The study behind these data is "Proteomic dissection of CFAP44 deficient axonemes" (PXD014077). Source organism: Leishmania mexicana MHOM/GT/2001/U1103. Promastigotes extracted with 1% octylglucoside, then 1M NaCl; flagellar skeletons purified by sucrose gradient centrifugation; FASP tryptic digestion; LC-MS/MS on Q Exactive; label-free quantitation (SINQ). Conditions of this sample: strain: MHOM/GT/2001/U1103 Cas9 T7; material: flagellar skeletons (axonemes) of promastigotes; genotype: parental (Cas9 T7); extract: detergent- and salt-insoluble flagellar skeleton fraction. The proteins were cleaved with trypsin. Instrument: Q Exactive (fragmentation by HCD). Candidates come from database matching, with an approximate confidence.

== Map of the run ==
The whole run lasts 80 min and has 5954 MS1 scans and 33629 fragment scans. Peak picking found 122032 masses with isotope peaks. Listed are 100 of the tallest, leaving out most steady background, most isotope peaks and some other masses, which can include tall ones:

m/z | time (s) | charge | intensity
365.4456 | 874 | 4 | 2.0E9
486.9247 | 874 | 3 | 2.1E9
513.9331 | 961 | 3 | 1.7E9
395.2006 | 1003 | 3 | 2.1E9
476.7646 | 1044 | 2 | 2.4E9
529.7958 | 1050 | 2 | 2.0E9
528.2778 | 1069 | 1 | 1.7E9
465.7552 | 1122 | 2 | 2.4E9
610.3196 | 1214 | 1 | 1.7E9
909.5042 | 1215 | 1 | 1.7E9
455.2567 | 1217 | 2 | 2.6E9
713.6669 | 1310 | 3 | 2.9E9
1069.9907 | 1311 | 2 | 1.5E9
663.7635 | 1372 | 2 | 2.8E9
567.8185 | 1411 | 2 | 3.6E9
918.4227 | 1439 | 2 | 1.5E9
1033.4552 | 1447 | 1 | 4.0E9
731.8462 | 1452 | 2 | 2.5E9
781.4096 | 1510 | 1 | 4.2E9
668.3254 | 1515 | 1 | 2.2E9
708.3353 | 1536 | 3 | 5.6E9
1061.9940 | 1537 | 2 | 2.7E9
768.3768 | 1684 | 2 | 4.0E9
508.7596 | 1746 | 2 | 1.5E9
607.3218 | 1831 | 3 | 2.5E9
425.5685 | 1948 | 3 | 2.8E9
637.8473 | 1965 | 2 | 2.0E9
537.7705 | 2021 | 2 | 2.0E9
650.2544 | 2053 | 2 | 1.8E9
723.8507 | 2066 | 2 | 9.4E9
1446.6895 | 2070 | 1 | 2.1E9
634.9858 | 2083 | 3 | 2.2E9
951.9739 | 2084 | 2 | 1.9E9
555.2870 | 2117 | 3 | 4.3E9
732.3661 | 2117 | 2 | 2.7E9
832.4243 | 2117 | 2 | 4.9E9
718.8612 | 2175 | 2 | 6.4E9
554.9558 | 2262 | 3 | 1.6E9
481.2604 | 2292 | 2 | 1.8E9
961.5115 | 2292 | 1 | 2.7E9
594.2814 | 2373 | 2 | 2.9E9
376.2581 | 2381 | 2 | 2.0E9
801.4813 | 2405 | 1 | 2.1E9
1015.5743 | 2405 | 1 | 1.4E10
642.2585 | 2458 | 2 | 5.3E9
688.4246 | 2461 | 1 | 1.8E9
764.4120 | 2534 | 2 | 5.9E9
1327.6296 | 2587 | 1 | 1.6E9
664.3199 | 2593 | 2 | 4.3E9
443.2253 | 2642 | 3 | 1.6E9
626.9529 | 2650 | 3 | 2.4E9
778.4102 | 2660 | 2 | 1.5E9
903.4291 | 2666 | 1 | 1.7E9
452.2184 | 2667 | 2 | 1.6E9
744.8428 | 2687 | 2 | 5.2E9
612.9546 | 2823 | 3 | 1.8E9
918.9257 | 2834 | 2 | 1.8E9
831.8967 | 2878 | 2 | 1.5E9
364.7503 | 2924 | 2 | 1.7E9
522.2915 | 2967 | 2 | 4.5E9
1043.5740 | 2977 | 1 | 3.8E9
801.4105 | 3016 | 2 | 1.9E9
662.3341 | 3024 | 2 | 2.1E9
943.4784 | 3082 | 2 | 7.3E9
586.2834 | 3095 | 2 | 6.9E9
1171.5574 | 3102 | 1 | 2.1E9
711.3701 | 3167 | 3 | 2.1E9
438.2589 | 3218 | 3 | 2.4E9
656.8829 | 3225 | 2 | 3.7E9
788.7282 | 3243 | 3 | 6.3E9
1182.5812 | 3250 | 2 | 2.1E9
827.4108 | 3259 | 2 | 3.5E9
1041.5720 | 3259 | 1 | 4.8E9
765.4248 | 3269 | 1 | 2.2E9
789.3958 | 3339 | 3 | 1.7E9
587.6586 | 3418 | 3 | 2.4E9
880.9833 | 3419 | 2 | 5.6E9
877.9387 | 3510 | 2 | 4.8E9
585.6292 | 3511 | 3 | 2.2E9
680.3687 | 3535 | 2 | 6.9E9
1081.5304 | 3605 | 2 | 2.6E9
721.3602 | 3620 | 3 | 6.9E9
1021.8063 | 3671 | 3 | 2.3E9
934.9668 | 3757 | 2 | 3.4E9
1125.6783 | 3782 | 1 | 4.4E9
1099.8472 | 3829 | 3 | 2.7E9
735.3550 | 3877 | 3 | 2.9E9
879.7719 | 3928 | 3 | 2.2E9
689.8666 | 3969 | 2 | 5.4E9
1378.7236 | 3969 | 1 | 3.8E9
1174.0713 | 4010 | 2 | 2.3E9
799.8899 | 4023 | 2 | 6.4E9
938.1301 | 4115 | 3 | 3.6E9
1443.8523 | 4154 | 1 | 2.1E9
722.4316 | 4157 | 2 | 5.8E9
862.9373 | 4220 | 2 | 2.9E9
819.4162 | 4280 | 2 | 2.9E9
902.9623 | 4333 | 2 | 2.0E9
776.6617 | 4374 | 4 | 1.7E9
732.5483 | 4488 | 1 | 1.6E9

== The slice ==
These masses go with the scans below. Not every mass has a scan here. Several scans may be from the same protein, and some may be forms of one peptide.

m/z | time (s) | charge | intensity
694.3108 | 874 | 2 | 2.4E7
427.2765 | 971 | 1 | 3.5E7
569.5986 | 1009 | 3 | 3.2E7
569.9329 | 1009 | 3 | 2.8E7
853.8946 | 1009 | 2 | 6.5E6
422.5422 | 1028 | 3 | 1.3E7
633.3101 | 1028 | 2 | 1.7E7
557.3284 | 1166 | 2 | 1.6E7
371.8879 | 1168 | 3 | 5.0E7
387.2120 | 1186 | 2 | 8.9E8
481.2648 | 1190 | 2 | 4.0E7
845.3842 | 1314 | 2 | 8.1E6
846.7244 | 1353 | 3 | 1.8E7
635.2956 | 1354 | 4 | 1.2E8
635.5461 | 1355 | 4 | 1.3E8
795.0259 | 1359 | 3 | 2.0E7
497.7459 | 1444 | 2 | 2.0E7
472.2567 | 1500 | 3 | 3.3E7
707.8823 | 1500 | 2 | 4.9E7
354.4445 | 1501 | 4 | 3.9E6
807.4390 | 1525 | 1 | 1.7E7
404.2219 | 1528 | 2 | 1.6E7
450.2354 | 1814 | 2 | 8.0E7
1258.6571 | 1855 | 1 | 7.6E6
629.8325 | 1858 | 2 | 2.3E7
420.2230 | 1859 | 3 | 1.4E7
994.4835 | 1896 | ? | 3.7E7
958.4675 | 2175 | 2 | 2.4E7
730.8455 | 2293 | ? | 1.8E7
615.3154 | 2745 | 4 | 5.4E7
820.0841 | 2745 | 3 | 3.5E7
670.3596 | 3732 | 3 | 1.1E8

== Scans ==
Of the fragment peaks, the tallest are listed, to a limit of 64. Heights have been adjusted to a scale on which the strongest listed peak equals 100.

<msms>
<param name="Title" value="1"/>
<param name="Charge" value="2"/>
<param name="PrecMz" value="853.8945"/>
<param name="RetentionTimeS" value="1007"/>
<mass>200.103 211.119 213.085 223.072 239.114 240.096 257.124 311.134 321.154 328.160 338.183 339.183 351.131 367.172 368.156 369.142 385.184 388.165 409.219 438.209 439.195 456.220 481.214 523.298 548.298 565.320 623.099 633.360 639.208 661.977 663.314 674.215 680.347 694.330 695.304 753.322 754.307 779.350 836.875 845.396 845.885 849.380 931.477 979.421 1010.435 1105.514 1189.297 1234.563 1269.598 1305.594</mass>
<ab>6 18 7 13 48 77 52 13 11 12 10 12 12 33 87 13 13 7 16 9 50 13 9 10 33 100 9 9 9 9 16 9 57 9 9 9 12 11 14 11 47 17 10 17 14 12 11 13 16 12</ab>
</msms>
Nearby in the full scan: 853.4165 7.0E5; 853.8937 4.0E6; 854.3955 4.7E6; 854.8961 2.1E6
Likeliest peptide: QQQAQQEADDARYR
Posterior probability: 0.90
From: Trichohyalin-plectin-homology domain-containing protein (LMXM_13_1110, E9APD5)
Peaks accounted for:
int QA	200.10
b2-H2O	239.11
b2-NH3	240.10
b2	257.12
y2-NH3	321.15
int QQA	328.16
y2	338.18
b3-H2O	367.17
b3-NH3	368.16
b3	385.18
b4-H2O	438.21
b4-NH3	439.20
b4	456.22
y4-NH3	548.30
y4	565.32
y5-NH3	663.31
y5	680.35
b6-H2O	694.33
b6-NH3	695.30
y7-NH3	849.38

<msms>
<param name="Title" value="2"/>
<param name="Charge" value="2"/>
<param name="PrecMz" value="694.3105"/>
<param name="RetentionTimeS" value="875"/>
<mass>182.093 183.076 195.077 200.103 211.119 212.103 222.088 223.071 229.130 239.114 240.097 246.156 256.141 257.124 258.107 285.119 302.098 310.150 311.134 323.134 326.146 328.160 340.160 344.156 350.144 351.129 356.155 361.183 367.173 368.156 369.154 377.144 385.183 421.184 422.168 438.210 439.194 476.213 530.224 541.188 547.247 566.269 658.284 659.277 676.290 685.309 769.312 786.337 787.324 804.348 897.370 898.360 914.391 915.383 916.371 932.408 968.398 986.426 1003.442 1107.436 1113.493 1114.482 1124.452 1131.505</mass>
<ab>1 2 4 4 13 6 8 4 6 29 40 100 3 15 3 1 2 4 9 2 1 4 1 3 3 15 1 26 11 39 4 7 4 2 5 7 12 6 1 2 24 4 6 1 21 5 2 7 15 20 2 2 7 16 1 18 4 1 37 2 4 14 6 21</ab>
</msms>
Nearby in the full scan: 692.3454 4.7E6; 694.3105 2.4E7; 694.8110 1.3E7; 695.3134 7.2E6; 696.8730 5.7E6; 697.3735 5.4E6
Against scan 1, the neutral mass is about 319.17 Da lighter. The peaks in common include that scan's b2 and b3. Moved by the same mass: that scan's y4 to 246.16 (y2 here), y5 to 361.18 (y3 here).
Likeliest peptide: QQQAQQEADDAR
Posterior probability: 0.90
From: Trichohyalin-plectin-homology domain-containing protein (LMXM_13_1110, E9APD5)
Peaks accounted for:
int QA	200.10
a2	229.13
b2-H2O	239.11
b2-NH3	240.10
y2	246.16
b2	257.12
int QE	258.11
int ADD	302.10
int QQA	328.16
y3-NH3	344.16
y3	361.18
b3-H2O	367.17
b3-NH3	368.16
b3	385.18
b4-H2O	438.21
b4-NH3	439.19
y4	476.21
y5-NH3	530.22
y5	547.25
b5-H2O	566.27
y6-H2O	658.28
y6	676.29
prec-H2O(2+)	685.31
y7-H2O	786.34
y7-NH3	787.32
y7	804.35
y8-H2O	914.39
y8-NH3	915.38
y8	932.41
y9-NH3	986.43
y9	1003.44
y10-H2O	1113.49
y10-NH3	1114.48
b10-H2O	1124.45
y10	1131.51

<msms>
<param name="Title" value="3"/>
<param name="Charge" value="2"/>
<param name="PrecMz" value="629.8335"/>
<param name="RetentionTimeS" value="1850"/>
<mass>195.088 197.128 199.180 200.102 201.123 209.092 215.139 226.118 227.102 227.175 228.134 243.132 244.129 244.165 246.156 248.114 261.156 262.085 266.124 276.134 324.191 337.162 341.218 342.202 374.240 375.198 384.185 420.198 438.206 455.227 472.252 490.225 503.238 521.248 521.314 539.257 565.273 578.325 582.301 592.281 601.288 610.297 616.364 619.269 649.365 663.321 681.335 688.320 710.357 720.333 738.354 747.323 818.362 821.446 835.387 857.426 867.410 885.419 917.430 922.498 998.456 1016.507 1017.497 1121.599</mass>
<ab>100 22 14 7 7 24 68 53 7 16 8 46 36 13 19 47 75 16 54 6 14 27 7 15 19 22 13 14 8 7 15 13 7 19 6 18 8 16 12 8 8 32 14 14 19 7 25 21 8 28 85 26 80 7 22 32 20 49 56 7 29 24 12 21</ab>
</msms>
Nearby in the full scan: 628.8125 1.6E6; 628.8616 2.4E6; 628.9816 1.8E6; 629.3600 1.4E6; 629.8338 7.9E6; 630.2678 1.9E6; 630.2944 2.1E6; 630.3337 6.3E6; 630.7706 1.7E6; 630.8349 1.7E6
Likeliest peptide: HGAATTAAGFLNK
Posterior probability: 0.99
From: Trichohyalin-plectin-homology domain-containing protein (LMXM_13_1110, E9APD5)
Peaks accounted for:
b2	195.09
int GAA	200.10
int LN	228.13
y2-NH3	244.13
b3-H2O	248.11
y2	261.16
b3	266.12
int AGF	276.13
b4	337.16
y3	374.24
b5-H2O	420.20
b5	438.21
b6-H2O	521.25
y4	521.31
b6	539.26
y5	578.33
a7	582.30
b7-H2O	592.28
b7	610.30
y6	649.37
b8-H2O	663.32
b8	681.34
a9	710.36
b9-H2O	720.33
b9	738.35
y8	821.45
a10	857.43
b10-H2O	867.41
b10	885.42
y9	922.50
y12	1121.60

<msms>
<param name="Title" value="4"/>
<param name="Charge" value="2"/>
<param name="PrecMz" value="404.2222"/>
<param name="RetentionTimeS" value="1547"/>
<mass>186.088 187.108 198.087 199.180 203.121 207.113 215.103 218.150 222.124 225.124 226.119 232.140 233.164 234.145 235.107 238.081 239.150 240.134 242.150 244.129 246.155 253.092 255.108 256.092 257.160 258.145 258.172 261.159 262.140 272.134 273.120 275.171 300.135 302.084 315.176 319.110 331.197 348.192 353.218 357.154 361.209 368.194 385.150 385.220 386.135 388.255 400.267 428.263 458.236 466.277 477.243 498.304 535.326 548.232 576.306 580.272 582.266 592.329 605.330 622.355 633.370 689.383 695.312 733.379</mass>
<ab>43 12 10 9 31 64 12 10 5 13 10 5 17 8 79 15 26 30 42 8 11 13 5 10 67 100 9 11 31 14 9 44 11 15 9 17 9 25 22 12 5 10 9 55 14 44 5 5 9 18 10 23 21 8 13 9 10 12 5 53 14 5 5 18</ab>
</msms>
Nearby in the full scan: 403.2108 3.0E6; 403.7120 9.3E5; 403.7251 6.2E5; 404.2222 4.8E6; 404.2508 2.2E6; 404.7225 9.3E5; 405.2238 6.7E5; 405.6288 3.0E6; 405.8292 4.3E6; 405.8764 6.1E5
Likeliest peptide: GQSFLQK
Posterior probability: 0.90
From: Trichohyalin-plectin-homology domain-containing protein (LMXM_13_1110, E9APD5)
Peaks accounted for:
b2	186.09
b3-H2O	255.11
b3-NH3	256.09
y2-H2O	257.16
y2-NH3	258.15
b3	273.12
y2	275.17
int SFL	348.19
y3	388.26
y4	535.33
y5-NH3	605.33
y5	622.36

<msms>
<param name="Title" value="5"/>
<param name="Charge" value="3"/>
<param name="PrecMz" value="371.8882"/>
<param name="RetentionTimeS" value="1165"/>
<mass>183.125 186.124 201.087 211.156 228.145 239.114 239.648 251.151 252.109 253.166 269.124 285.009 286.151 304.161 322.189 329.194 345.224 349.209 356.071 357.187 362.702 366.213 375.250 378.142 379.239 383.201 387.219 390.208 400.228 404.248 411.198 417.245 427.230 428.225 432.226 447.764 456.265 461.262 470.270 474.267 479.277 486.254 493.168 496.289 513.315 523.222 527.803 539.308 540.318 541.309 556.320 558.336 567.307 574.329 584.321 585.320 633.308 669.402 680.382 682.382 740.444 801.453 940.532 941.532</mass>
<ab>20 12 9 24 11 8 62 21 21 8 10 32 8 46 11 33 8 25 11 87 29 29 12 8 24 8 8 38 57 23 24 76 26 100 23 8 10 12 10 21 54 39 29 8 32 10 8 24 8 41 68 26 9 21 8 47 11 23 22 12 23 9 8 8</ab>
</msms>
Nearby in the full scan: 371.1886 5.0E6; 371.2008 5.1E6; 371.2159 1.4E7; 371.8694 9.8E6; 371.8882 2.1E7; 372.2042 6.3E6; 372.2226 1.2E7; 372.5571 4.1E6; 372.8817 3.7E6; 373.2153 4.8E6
Likeliest peptide: RAEALRIER
Posterior probability: 0.99
From: Trichohyalin-plectin-homology domain-containing protein (LMXM_13_1110, E9APD5)
Peaks accounted for:
int AE	201.09
b2	228.15
y2-H2O	286.15
y2	304.16
a3	329.19
b6(2+)	349.21
b3	357.19
prec-NH3(3+)	366.21
y6(2+)	379.24
a4	400.23
b4-NH3	411.20
y3	417.25
b4	428.23
b8-H2O(2+)	461.26
b8(2+)	470.27
y8(2+)	479.28
a5	513.32
b5	541.31
y4-NH3	556.32
y5-NH3	669.40
b6-NH3	680.38
y6-NH3	740.44

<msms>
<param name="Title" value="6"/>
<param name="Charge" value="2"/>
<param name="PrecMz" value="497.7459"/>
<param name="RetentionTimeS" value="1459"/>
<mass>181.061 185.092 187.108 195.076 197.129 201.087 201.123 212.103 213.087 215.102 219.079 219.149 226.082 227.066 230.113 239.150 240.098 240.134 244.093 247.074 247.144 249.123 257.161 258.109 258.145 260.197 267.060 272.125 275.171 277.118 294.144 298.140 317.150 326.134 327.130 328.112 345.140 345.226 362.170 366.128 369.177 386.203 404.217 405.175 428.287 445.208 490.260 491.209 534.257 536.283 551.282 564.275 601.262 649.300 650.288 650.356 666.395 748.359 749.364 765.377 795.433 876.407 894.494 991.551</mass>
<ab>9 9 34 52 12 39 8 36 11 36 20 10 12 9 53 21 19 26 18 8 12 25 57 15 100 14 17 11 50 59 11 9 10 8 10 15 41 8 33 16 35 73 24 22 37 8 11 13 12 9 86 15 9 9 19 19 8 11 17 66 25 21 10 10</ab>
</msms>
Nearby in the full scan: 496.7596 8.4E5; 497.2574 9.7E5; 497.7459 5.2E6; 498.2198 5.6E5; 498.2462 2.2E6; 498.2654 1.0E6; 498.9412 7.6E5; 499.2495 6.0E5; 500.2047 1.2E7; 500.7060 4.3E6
Likeliest peptide: TQDVFEQK
Posterior probability: 0.99
From: Trichohyalin-plectin-homology domain-containing protein (LMXM_13_1110, E9APD5)
Peaks accounted for:
int DV-CO	187.11
b2-H2O	212.10
b2-NH3	213.09
int DV	215.10
int VF-CO	219.15
b2	230.11
int EQ-H2O	240.10
int QD	244.09
int VF	247.14
int FE-CO	249.12
y2-H2O	257.16
int EQ	258.11
y2-NH3	258.15
y2	275.17
int FE	277.12
b3-H2O	327.13
b3-NH3	328.11
b3	345.14
int DVF	362.17
y3-H2O	386.20
y3	404.22
int FEQ	405.18
y4-NH3	534.26
y4	551.28
y5	650.36
y6	765.38
y7-NH3	876.41

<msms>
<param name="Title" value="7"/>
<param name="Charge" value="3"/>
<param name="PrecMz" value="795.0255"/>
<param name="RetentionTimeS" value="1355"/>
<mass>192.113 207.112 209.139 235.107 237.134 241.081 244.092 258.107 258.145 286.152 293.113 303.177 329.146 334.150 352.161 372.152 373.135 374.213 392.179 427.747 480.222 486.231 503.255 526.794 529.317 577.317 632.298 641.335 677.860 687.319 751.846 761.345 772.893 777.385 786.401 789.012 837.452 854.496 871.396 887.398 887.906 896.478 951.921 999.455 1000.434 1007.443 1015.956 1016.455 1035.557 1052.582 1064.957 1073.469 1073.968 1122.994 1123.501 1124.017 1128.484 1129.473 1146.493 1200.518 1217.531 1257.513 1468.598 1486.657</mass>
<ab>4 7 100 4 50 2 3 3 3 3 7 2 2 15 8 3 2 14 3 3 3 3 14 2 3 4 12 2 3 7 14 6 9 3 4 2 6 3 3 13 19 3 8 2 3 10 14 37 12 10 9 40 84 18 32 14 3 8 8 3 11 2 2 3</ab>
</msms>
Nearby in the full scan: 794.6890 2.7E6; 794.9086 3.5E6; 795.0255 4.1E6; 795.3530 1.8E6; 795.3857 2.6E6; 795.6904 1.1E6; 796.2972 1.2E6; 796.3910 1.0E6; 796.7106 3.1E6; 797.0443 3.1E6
Likeliest peptide: HVDQEAAEERAEQQEEEAQR isolated at M+1
Posterior probability: 0.99
From: Trichohyalin-plectin-homology domain-containing protein (LMXM_13_1110, E9APD5)
Peaks accounted for:
a2	209.14
b2	237.13
int DQ	244.09
int QE	258.11
y2-NH3	286.15
y2	303.18
int QEA	329.15
b3-H2O	334.15
b3	352.16
int DQE	373.14
y3	374.21
b4	480.22
y4-NH3	486.23
y4	503.26
y5	632.30
y11(2+)	687.32
y12(2+)	751.85
y6	761.35
prec-NH3(3+)	789.01
y7-H2O	871.40
y15(2+)	887.40
y15(2+) 13C	887.91
y16(2+)	951.92
y8-H2O	999.46
y8-NH3	1000.43
y17-NH3(2+)	1007.44
y17(2+)	1015.96
y17(2+) 13C	1016.46
y18-NH3(2+)	1064.96
y18(2+)	1073.47
y18(2+) 13C	1073.97
y19(2+)	1122.99
y19(2+) 13C	1123.50
y9-H2O	1128.48
y9-NH3	1129.47
y9	1146.49
y10-NH3	1200.52
y10	1217.53

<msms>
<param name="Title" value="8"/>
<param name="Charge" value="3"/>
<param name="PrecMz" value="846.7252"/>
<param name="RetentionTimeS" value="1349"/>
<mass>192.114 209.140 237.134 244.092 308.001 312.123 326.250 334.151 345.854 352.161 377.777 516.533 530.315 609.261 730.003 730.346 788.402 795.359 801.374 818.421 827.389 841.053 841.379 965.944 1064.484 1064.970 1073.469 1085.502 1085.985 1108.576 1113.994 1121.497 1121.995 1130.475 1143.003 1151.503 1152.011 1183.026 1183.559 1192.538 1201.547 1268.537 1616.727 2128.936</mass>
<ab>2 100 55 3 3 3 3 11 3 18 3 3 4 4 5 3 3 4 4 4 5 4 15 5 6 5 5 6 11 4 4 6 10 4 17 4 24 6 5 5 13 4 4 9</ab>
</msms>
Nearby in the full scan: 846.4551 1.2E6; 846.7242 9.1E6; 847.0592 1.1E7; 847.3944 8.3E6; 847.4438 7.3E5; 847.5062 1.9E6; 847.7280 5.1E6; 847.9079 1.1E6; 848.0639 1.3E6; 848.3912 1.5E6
Likeliest peptide: HVDQEAAEERAEQQEEEAQRR
Posterior probability: 0.90
From: Trichohyalin-plectin-homology domain-containing protein (LMXM_13_1110, E9APD5)
Peaks accounted for:
a2	209.14
b2	237.13
int DQ	244.09
b3-H2O	334.15
b3	352.16
y4	530.32
b5	609.26
y6	788.40
prec-NH3(3+)	841.05
y19-NH3(2+)	1143.00
y20-NH3(2+)	1192.54

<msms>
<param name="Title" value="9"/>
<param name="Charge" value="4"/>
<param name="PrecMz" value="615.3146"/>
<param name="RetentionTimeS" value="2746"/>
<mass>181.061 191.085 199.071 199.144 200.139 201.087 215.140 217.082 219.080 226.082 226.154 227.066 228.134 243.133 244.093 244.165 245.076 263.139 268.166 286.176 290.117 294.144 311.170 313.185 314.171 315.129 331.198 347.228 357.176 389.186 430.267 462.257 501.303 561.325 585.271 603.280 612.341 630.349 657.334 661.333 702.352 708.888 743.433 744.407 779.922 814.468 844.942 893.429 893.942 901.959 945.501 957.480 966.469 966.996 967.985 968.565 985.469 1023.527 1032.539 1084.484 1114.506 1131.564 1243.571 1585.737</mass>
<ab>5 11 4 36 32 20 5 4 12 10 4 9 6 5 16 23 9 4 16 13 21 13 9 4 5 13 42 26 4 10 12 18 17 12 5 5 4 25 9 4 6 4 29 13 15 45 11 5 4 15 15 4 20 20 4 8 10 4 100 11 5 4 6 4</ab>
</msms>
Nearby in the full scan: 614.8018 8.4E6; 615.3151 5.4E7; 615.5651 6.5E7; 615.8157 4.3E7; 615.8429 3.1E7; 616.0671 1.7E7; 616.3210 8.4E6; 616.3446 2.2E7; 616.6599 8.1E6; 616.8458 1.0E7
Likeliest peptide: VAENIEDEAALRAEEEKVDSIK
Posterior probability: 0.90
From: Trichohyalin-plectin-homology domain-containing protein (LMXM_13_1110, E9APD5)
Peaks accounted for:
y3	347.23
y4	462.26
y5	561.33
y12(2+)	708.89
y13(2+)	744.41
y14(2+)	779.92
y16(2+)	901.96
y17-H2O(2+)	957.48
y17(2+)	966.47
Another precursor seems to contribute: VVSMAIEAVSPK/2 at m/z 615.84, with b2 199.14, y2 244.17, b3 286.18, y3 331.20, y4 430.27, y5 501.30, y6 630.35, y7 743.43, y8 814.47, y9 945.50, y10 1032.54

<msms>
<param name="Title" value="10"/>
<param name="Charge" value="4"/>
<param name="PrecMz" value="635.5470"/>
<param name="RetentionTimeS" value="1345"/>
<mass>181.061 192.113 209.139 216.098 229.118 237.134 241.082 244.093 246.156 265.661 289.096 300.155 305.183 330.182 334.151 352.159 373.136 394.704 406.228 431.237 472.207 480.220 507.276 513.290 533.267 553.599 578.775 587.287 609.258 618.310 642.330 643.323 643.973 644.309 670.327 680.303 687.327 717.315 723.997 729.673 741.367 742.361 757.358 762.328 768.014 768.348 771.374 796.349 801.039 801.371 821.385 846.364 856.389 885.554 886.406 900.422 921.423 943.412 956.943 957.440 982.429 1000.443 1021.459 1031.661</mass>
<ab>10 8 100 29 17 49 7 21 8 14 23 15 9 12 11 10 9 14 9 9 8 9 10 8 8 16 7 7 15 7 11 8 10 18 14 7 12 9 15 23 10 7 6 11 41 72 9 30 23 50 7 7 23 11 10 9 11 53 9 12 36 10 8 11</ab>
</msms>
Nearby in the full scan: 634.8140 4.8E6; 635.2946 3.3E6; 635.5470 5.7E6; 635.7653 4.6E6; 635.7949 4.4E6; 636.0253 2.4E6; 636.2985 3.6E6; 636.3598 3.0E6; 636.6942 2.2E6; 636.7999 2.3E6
Likeliest peptide: HVDQEAAEERAEQQEEEAQRR isolated at M+1
Posterior probability: 0.99
From: Trichohyalin-plectin-homology domain-containing protein (LMXM_13_1110, E9APD5)
Peaks accounted for:
a2	209.14
int DQ-CO	216.10
b2	237.13
int DQ	244.09
y4(2+)	265.66
y5(2+)	330.18
b3-H2O	334.15
b3	352.16
int DQE	373.14
y6(2+)	394.70
int VDQE	472.21
b4	480.22
y4-NH3	513.29
y13(3+)	553.60
y9-NH3(2+)	578.78
y9(2+)	587.29
b5	609.26
y5-NH3	642.33
y16(3+)	643.97
y16(3+) 13C	644.31
b6	680.30
y11(2+)	687.33
y18(3+)	729.67
y19(3+)	768.01
y19(3+) 13C	768.35
y6-NH3	771.37
y20(3+)	801.04
y20(3+) 13C	801.37
y13-NH3(2+)	821.39
y7-NH3	900.42
y15-NH3(2+)	921.42
y16-NH3(2+)	956.94
y16-NH3(2+) 13C	957.44
y17-NH3(2+)	1021.46

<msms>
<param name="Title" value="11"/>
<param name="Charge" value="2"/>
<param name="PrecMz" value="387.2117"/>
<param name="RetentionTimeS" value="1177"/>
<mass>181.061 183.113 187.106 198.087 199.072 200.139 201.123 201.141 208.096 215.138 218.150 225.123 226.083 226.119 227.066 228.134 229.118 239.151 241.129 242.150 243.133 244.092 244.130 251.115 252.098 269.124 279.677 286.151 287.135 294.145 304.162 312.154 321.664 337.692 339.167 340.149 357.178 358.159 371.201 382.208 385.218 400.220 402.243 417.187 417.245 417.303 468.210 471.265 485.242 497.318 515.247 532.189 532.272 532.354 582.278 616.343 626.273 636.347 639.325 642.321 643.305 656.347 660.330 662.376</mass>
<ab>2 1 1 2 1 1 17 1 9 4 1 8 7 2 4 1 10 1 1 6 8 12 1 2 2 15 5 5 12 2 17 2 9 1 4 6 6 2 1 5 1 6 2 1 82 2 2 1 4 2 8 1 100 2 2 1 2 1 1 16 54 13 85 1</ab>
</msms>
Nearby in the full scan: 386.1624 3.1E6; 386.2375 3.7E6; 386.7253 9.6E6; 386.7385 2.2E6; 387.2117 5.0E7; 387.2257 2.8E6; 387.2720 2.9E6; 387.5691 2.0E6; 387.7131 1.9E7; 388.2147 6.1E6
Likeliest peptide: no confident match

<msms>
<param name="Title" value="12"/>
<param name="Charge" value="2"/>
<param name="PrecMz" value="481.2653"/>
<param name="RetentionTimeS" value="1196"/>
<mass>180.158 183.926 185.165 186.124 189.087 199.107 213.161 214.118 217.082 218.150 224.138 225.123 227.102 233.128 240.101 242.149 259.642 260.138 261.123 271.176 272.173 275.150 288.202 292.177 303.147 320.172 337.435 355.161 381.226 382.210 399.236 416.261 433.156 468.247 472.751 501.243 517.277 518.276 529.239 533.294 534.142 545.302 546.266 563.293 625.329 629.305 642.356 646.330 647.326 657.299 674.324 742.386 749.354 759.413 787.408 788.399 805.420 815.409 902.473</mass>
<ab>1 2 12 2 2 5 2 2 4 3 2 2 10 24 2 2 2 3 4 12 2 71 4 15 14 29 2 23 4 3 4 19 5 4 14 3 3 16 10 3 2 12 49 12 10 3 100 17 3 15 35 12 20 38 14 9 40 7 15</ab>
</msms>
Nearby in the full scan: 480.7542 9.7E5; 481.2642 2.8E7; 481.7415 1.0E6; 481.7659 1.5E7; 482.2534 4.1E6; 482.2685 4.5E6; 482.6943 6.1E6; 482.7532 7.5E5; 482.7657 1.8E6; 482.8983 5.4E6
Likeliest peptide: RYPEQLR
Posterior probability: 0.99
From: Trichohyalin-plectin-homology domain-containing protein (LMXM_13_1110, E9APD5)
Peaks accounted for:
int PE-CO	199.11
int PE	227.10
int YP-CO	233.13
int QL	242.15
int YP	261.12
y2-NH3	271.18
y2	288.20
a2	292.18
b2-NH3	303.15
b2	320.17
int PEQ	355.16
y3-NH3	399.24
y3	416.26
int PEQL	468.25
prec-NH3(2+)	472.75
b4-NH3	529.24
y4	545.30
b4	546.27
y5-NH3	625.33
y5	642.36
a5	646.33
b5-NH3	657.30
b5	674.32
a6	759.41
b6	787.41
y6-NH3	788.40
y6	805.42

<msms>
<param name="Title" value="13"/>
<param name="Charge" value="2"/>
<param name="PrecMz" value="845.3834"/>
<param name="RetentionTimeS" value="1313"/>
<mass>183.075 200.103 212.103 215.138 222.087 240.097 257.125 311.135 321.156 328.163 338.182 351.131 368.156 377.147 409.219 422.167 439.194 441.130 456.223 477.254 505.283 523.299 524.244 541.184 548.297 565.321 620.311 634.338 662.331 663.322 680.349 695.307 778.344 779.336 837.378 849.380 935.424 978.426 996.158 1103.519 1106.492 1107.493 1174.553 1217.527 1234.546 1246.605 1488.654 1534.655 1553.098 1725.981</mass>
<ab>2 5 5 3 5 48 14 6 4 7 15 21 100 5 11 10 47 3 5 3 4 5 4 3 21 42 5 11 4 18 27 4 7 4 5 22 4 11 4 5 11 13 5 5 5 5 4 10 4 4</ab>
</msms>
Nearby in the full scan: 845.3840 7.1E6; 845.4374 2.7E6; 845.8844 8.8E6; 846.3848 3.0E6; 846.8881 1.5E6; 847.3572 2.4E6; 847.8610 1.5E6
Against scan 1, the neutral mass is about 17.02 Da lighter. Shared peaks include that scan's y2, y4 and y5. Shifted by that mass: scan 1's b2 to 240.10, b3 to 368.16, b4 to 439.19.
Likeliest peptide: (pyro)-QQQAQQEADDARYR
Posterior probability: 0.99
From: Trichohyalin-plectin-homology domain-containing protein (LMXM_13_1110, E9APD5)
Peaks accounted for:
int QA	200.10
a2	212.10
b2-H2O	222.09
b2	240.10
int QQ	257.13
y2-NH3	321.16
int QQA	328.16
y2	338.18
b3-NH3	351.13
b3	368.16
b4-NH3	422.17
b4	439.19
int QQAQ	456.22
y3-NH3	477.25
y4-NH3	548.30
y4	565.32
y5-H2O	662.33
y5-NH3	663.32
y5	680.35
b6	695.31
y6-NH3	778.34
y7-NH3	849.38
y8-NH3	978.43
y9-NH3	1106.49
y9-NH3 13C	1107.49
y10-NH3	1234.55

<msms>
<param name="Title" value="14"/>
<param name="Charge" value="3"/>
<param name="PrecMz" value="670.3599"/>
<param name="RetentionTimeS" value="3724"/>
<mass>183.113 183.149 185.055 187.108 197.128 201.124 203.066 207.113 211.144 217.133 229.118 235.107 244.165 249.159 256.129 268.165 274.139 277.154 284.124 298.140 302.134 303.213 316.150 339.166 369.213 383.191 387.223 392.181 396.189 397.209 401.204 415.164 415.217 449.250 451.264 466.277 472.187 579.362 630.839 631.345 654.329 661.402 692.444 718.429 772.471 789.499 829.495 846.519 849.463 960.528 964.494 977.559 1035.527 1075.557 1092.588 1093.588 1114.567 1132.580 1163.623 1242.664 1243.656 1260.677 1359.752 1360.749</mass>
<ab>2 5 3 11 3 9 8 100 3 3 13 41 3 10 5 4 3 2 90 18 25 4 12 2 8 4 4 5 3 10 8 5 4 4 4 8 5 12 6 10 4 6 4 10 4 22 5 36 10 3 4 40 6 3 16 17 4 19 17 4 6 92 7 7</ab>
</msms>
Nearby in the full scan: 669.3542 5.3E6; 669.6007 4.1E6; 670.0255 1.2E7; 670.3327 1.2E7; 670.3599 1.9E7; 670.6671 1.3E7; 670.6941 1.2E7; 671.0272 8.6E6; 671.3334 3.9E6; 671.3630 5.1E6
Likeliest peptide: AYIDSVVPADMGPILYRK isolated at M+1
Posterior probability: 0.99
From: Trichohyalin-plectin-homology domain-containing protein (LMXM_13_1110, E9APD5)
Peaks accounted for:
int PI-CO	183.15
int DS-H2O	185.06
int SV	187.11
int VP	197.13
int ID-CO	201.12
int DS	203.07
a2	207.11
int PI	211.14
int ID	229.12
b2	235.11
int YI-CO	249.16
int VPA	268.17
int YI	277.15
int PAD	284.12
int IDS-H2O	298.14
int DSV	302.13
y2	303.21
int IDS	316.15
int VPAD	383.19
int YID	392.18
int DSVV	401.20
int PADM	415.16
int IDSV	415.22
y3-NH3	449.25
y3	466.28
int PADMG	472.19
y4	579.36
y11(2+)	630.84
y11(2+) 13C	631.35
y5	692.44
y6-NH3	772.47
y6	789.50
y7-NH3	829.50
y7	846.52
y8-NH3	960.53
y8	977.56
y9-NH3	1075.56
y9	1092.59
y9 13C	1093.59
y10	1163.62
y11-H2O	1242.66
y11-NH3	1243.66
y11	1260.68
y12	1359.75
y12 13C	1360.75

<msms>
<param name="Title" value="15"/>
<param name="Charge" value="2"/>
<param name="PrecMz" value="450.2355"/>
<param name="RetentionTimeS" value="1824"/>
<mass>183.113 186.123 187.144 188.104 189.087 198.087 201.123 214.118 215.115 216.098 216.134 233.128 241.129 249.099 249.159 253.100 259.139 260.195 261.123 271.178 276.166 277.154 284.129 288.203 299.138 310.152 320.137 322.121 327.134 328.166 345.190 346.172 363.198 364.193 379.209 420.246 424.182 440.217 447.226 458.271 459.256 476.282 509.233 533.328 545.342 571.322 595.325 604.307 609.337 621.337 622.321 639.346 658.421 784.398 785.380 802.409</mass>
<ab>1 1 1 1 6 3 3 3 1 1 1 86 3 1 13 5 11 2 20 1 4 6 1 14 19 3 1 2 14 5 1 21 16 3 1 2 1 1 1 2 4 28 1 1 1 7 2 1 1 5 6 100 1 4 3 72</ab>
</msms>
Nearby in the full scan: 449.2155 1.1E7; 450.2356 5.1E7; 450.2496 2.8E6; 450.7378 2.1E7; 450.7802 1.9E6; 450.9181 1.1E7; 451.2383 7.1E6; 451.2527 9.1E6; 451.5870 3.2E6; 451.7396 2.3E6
Likeliest peptide: unknown

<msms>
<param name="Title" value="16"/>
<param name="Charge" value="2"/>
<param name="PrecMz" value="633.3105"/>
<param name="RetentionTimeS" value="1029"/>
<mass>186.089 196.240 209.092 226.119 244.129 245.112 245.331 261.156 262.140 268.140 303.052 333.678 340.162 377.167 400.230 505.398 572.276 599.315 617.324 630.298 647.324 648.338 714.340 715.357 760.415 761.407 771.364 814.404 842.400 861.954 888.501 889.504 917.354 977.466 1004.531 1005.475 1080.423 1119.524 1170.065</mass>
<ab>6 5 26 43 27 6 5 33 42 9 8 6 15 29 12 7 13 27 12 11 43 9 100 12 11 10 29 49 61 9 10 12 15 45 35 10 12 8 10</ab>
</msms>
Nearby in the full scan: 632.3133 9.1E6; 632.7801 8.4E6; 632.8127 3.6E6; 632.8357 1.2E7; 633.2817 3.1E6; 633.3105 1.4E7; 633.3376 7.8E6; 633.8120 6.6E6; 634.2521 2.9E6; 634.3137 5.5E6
Likeliest peptide: ARELEN(deam)GAYNK
Posterior probability: 0.99
From: Trichohyalin-plectin-homology domain-containing protein (LMXM_13_1110, E9APD5)
Peaks accounted for:
y2-NH3	244.13
y2	261.16
b3-NH3	340.16
b5	599.32
b6	714.34
b7	771.36
a8	814.40
b8	842.40

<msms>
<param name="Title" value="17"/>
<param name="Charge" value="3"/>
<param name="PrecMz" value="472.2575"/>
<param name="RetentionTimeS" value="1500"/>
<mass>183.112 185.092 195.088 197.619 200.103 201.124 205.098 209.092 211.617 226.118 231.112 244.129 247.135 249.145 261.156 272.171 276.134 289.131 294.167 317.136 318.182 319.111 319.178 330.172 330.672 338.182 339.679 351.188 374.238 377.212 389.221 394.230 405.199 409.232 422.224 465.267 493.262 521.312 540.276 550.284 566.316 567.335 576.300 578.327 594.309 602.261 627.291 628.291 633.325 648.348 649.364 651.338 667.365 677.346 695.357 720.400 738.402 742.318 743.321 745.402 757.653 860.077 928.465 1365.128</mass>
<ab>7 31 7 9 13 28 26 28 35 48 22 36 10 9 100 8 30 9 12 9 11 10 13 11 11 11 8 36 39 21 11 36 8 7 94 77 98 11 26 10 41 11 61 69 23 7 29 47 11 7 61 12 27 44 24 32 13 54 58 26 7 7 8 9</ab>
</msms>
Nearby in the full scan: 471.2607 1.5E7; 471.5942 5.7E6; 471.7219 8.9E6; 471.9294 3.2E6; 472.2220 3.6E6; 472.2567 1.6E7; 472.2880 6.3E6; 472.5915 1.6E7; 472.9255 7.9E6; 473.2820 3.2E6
Compared with scan 3, the neutral mass is about 156.10 Da heavier. Recurring here: scan 3's y2, y3, y4, y5 and y6. Moved by the same mass: scan 3's b2 to 351.19 (b3 here), b3 to 422.22 (b4 here), b4 to 493.26 (b5 here), b5 to 594.31 (b6 here), b6 to 695.36 (b7 here).
Likeliest peptide: RHGAATTAAGFLNK
Posterior probability: 0.99
From: Trichohyalin-plectin-homology domain-containing protein (LMXM_13_1110, E9APD5)
Peaks accounted for:
int HG	195.09
int GAA	200.10
int GF	205.10
b4(2+)	211.62
y2-NH3	244.13
b5(2+)	247.14
y2	261.16
int AGF	276.13
b2	294.17
int GFL	318.18
b3	351.19
y3	374.24
a4	394.23
b4-NH3	405.20
b4	422.22
a5	465.27
b5	493.26
y4	521.31
a6	566.32
b6-H2O	576.30
y5	578.33
b6	594.31
y6	649.36
a7	667.37
b7-H2O	677.35
b7	695.36
y7	720.40

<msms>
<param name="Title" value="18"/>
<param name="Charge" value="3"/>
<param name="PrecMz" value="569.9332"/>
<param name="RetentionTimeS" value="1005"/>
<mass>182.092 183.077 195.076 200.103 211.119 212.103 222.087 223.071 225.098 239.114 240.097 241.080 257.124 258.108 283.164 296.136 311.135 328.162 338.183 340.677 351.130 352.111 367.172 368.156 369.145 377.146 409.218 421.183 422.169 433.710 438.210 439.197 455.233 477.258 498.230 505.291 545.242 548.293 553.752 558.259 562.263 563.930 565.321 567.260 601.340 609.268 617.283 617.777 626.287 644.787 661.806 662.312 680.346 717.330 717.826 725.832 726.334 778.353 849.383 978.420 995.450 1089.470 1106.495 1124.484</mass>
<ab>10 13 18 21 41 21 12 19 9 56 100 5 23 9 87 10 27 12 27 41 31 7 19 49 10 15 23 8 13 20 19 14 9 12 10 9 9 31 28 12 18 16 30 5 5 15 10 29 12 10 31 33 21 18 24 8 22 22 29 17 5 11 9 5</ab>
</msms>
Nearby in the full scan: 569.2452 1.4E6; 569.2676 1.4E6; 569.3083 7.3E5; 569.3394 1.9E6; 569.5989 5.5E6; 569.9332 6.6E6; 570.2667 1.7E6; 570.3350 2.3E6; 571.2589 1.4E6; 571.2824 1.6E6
Likeliest peptide: QQQAQQEADDARYR isolated at M+1
Posterior probability: 0.99
From: Trichohyalin-plectin-homology domain-containing protein (LMXM_13_1110, E9APD5)
Peaks accounted for:
int QA	200.10
b2-H2O	239.11
b2-NH3	240.10
b2	257.12
int QE	258.11
y4(2+)	283.16
int QQA	328.16
y2	338.18
y5(2+)	340.68
b3-H2O	367.17
b3-NH3	368.16
y7(2+)	433.71
b4-H2O	438.21
b4-NH3	439.20
y3-NH3	477.26
y8(2+)	498.23
y4-NH3	548.29
y9-NH3(2+)	553.75
y9(2+)	562.26
prec-NH3(3+)	563.93
y4	565.32
y10-H2O(2+)	617.28
y10-NH3(2+)	617.78
y10(2+)	626.29
y11(2+)	661.81
y11(2+) 13C	662.31
y5	680.35
y12-NH3(2+)	717.33
y12-NH3(2+) 13C	717.83
y12(2+)	725.83
y12(2+) 13C	726.33
y6-NH3	778.35
y7-NH3	849.38
y8-NH3	978.42
y8	995.45
y9-NH3	1106.50

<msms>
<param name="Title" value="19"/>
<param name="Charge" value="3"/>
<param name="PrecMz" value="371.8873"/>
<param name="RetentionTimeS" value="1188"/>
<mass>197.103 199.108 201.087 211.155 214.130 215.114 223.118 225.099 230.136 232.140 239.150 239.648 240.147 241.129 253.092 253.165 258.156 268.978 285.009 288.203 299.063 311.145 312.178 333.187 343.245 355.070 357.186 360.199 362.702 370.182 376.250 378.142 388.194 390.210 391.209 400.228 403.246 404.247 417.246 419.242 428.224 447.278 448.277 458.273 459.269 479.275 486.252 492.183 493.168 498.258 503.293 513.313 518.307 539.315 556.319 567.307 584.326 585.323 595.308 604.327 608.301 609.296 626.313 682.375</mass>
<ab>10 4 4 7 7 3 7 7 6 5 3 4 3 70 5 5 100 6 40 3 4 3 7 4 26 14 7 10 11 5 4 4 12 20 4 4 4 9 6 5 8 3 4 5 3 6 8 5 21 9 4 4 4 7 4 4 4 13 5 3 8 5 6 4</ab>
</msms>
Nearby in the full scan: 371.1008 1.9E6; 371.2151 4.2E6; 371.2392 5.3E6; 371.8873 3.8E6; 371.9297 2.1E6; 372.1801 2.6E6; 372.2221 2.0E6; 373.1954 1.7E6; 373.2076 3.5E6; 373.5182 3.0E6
The same precursor as scan 5 and at about the same time. The peaks in common include that scan's b3, b4, y3 and y8(2+).
Likeliest peptide: RAEALRIER
Posterior probability: 0.90
From: Trichohyalin-plectin-homology domain-containing protein (LMXM_13_1110, E9APD5)
Peaks accounted for:
b3	357.19
a4	400.23
y3	417.25
b4	428.22
y8(2+)	479.28
y4-NH3	556.32

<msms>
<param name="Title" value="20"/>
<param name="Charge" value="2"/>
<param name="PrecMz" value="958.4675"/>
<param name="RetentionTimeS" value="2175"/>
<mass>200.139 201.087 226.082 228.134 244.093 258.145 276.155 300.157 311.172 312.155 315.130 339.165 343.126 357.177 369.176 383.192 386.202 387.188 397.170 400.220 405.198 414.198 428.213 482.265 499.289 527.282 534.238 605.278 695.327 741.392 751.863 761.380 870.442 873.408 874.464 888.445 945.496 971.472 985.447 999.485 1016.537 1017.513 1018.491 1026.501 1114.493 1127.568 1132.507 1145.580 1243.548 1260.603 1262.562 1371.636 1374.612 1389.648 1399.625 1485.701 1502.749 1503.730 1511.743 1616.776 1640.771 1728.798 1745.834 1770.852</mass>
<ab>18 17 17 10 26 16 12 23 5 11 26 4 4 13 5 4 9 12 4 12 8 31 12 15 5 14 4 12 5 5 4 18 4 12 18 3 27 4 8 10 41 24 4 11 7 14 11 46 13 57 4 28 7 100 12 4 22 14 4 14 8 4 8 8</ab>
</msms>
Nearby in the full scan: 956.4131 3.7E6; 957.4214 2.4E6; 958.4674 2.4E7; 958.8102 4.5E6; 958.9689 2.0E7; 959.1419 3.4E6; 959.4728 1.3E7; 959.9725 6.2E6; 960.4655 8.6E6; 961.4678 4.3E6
Likeliest peptide: VAENIEDEAALRAEEEK
Posterior probability: 0.99
From: Trichohyalin-plectin-homology domain-containing protein (LMXM_13_1110, E9APD5)
Peaks accounted for:
int NI-CO	200.14
int AE	201.09
int EN-H2O	226.08
int NI	228.13
int EN	244.09
y2-H2O	258.15
y2	276.16
b3	300.16
int AEN	315.13
int ENI-H2O	339.17
int ENI	357.18
a4	386.20
y3-H2O	387.19
b4-NH3	397.17
y3	405.20
b4	414.20
int AENI	428.21
a5	499.29
b5	527.28
y4	534.24
y5	605.28
y12(2+)	695.33
y13(2+)	751.86
y6	761.38
y15(2+)	873.41
y7	874.46
y8	945.50
y9	1016.54
y10-H2O	1127.57
y10	1145.58
y11	1260.60
y12-H2O	1371.64
y12	1389.65
y13-NH3	1485.70
y13	1502.75
b14	1511.74
y14	1616.78
b15	1640.77
y15-NH3	1728.80
y15	1745.83

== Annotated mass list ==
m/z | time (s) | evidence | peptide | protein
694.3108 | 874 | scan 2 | QQQAQQEADDAR | Trichohyalin-plectin-homology domain-containing protein (E9APD5)
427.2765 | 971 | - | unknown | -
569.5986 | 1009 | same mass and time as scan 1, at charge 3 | QQQAQQEADDARYR | Trichohyalin-plectin-homology domain-containing protein (E9APD5)
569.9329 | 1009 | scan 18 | QQQAQQEADDARYR isolated at M+1 | Trichohyalin-plectin-homology domain-containing protein (E9APD5)
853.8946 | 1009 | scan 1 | QQQAQQEADDARYR | Trichohyalin-plectin-homology domain-containing protein (E9APD5)
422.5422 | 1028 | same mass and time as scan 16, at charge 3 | ARELEN(deam)GAYNK | Trichohyalin-plectin-homology domain-containing protein (E9APD5)
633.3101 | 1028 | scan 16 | ARELEN(deam)GAYNK | Trichohyalin-plectin-homology domain-containing protein (E9APD5)
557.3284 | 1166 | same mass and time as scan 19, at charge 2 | RAEALRIER | Trichohyalin-plectin-homology domain-containing protein (E9APD5)
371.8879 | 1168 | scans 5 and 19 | RAEALRIER | Trichohyalin-plectin-homology domain-containing protein (E9APD5)
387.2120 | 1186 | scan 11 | unknown | -
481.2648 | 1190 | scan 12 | RYPEQLR | Trichohyalin-plectin-homology domain-containing protein (E9APD5)
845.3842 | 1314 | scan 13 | (pyro)-QQQAQQEADDARYR | Trichohyalin-plectin-homology domain-containing protein (E9APD5)
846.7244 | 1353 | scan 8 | HVDQEAAEERAEQQEEEAQRR | Trichohyalin-plectin-homology domain-containing protein (E9APD5)
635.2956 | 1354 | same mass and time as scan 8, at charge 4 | HVDQEAAEERAEQQEEEAQRR | Trichohyalin-plectin-homology domain-containing protein (E9APD5)
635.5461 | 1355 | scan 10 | HVDQEAAEERAEQQEEEAQRR isolated at M+1 | Trichohyalin-plectin-homology domain-containing protein (E9APD5)
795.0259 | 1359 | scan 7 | HVDQEAAEERAEQQEEEAQR isolated at M+1 | Trichohyalin-plectin-homology domain-containing protein (E9APD5)
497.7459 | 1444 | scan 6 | TQDVFEQK | Trichohyalin-plectin-homology domain-containing protein (E9APD5)
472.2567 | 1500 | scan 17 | RHGAATTAAGFLNK | Trichohyalin-plectin-homology domain-containing protein (E9APD5)
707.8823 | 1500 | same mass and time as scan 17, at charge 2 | RHGAATTAAGFLNK | Trichohyalin-plectin-homology domain-containing protein (E9APD5)
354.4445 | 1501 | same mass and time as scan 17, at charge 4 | RHGAATTAAGFLNK | Trichohyalin-plectin-homology domain-containing protein (E9APD5)
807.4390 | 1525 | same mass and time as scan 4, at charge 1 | GQSFLQK | Trichohyalin-plectin-homology domain-containing protein (E9APD5)
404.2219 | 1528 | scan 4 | GQSFLQK | Trichohyalin-plectin-homology domain-containing protein (E9APD5)
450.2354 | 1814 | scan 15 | unknown | -
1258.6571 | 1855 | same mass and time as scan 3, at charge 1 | HGAATTAAGFLNK | Trichohyalin-plectin-homology domain-containing protein (E9APD5)
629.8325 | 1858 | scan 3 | HGAATTAAGFLNK | Trichohyalin-plectin-homology domain-containing protein (E9APD5)
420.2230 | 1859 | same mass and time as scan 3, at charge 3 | HGAATTAAGFLNK | Trichohyalin-plectin-homology domain-containing protein (E9APD5)
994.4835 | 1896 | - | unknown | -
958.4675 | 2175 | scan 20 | VAENIEDEAALRAEEEK | Trichohyalin-plectin-homology domain-containing protein (E9APD5)
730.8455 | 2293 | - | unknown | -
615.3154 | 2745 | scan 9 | VAENIEDEAALRAEEEKVDSIK | Trichohyalin-plectin-homology domain-containing protein (E9APD5)
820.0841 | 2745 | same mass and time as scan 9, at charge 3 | VAENIEDEAALRAEEEKVDSIK | Trichohyalin-plectin-homology domain-containing protein (E9APD5)
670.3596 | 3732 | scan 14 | AYIDSVVPADMGPILYRK isolated at M+1 | Trichohyalin-plectin-homology domain-containing protein (E9APD5)

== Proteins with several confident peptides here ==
- Scans 1, 2, 3, 4, 5, 6, 7, 8, 9, 10, 12, 13, 14, 16, 17, 18, 19 and 20: 14 peptides of Trichohyalin-plectin-homology domain-containing protein (LMXM_13_1110, E9APD5). These scans cover residues 230-261, 278-299, 338-352, 404-417, 429-435, 446-454 and 480-511 of its 516 residues.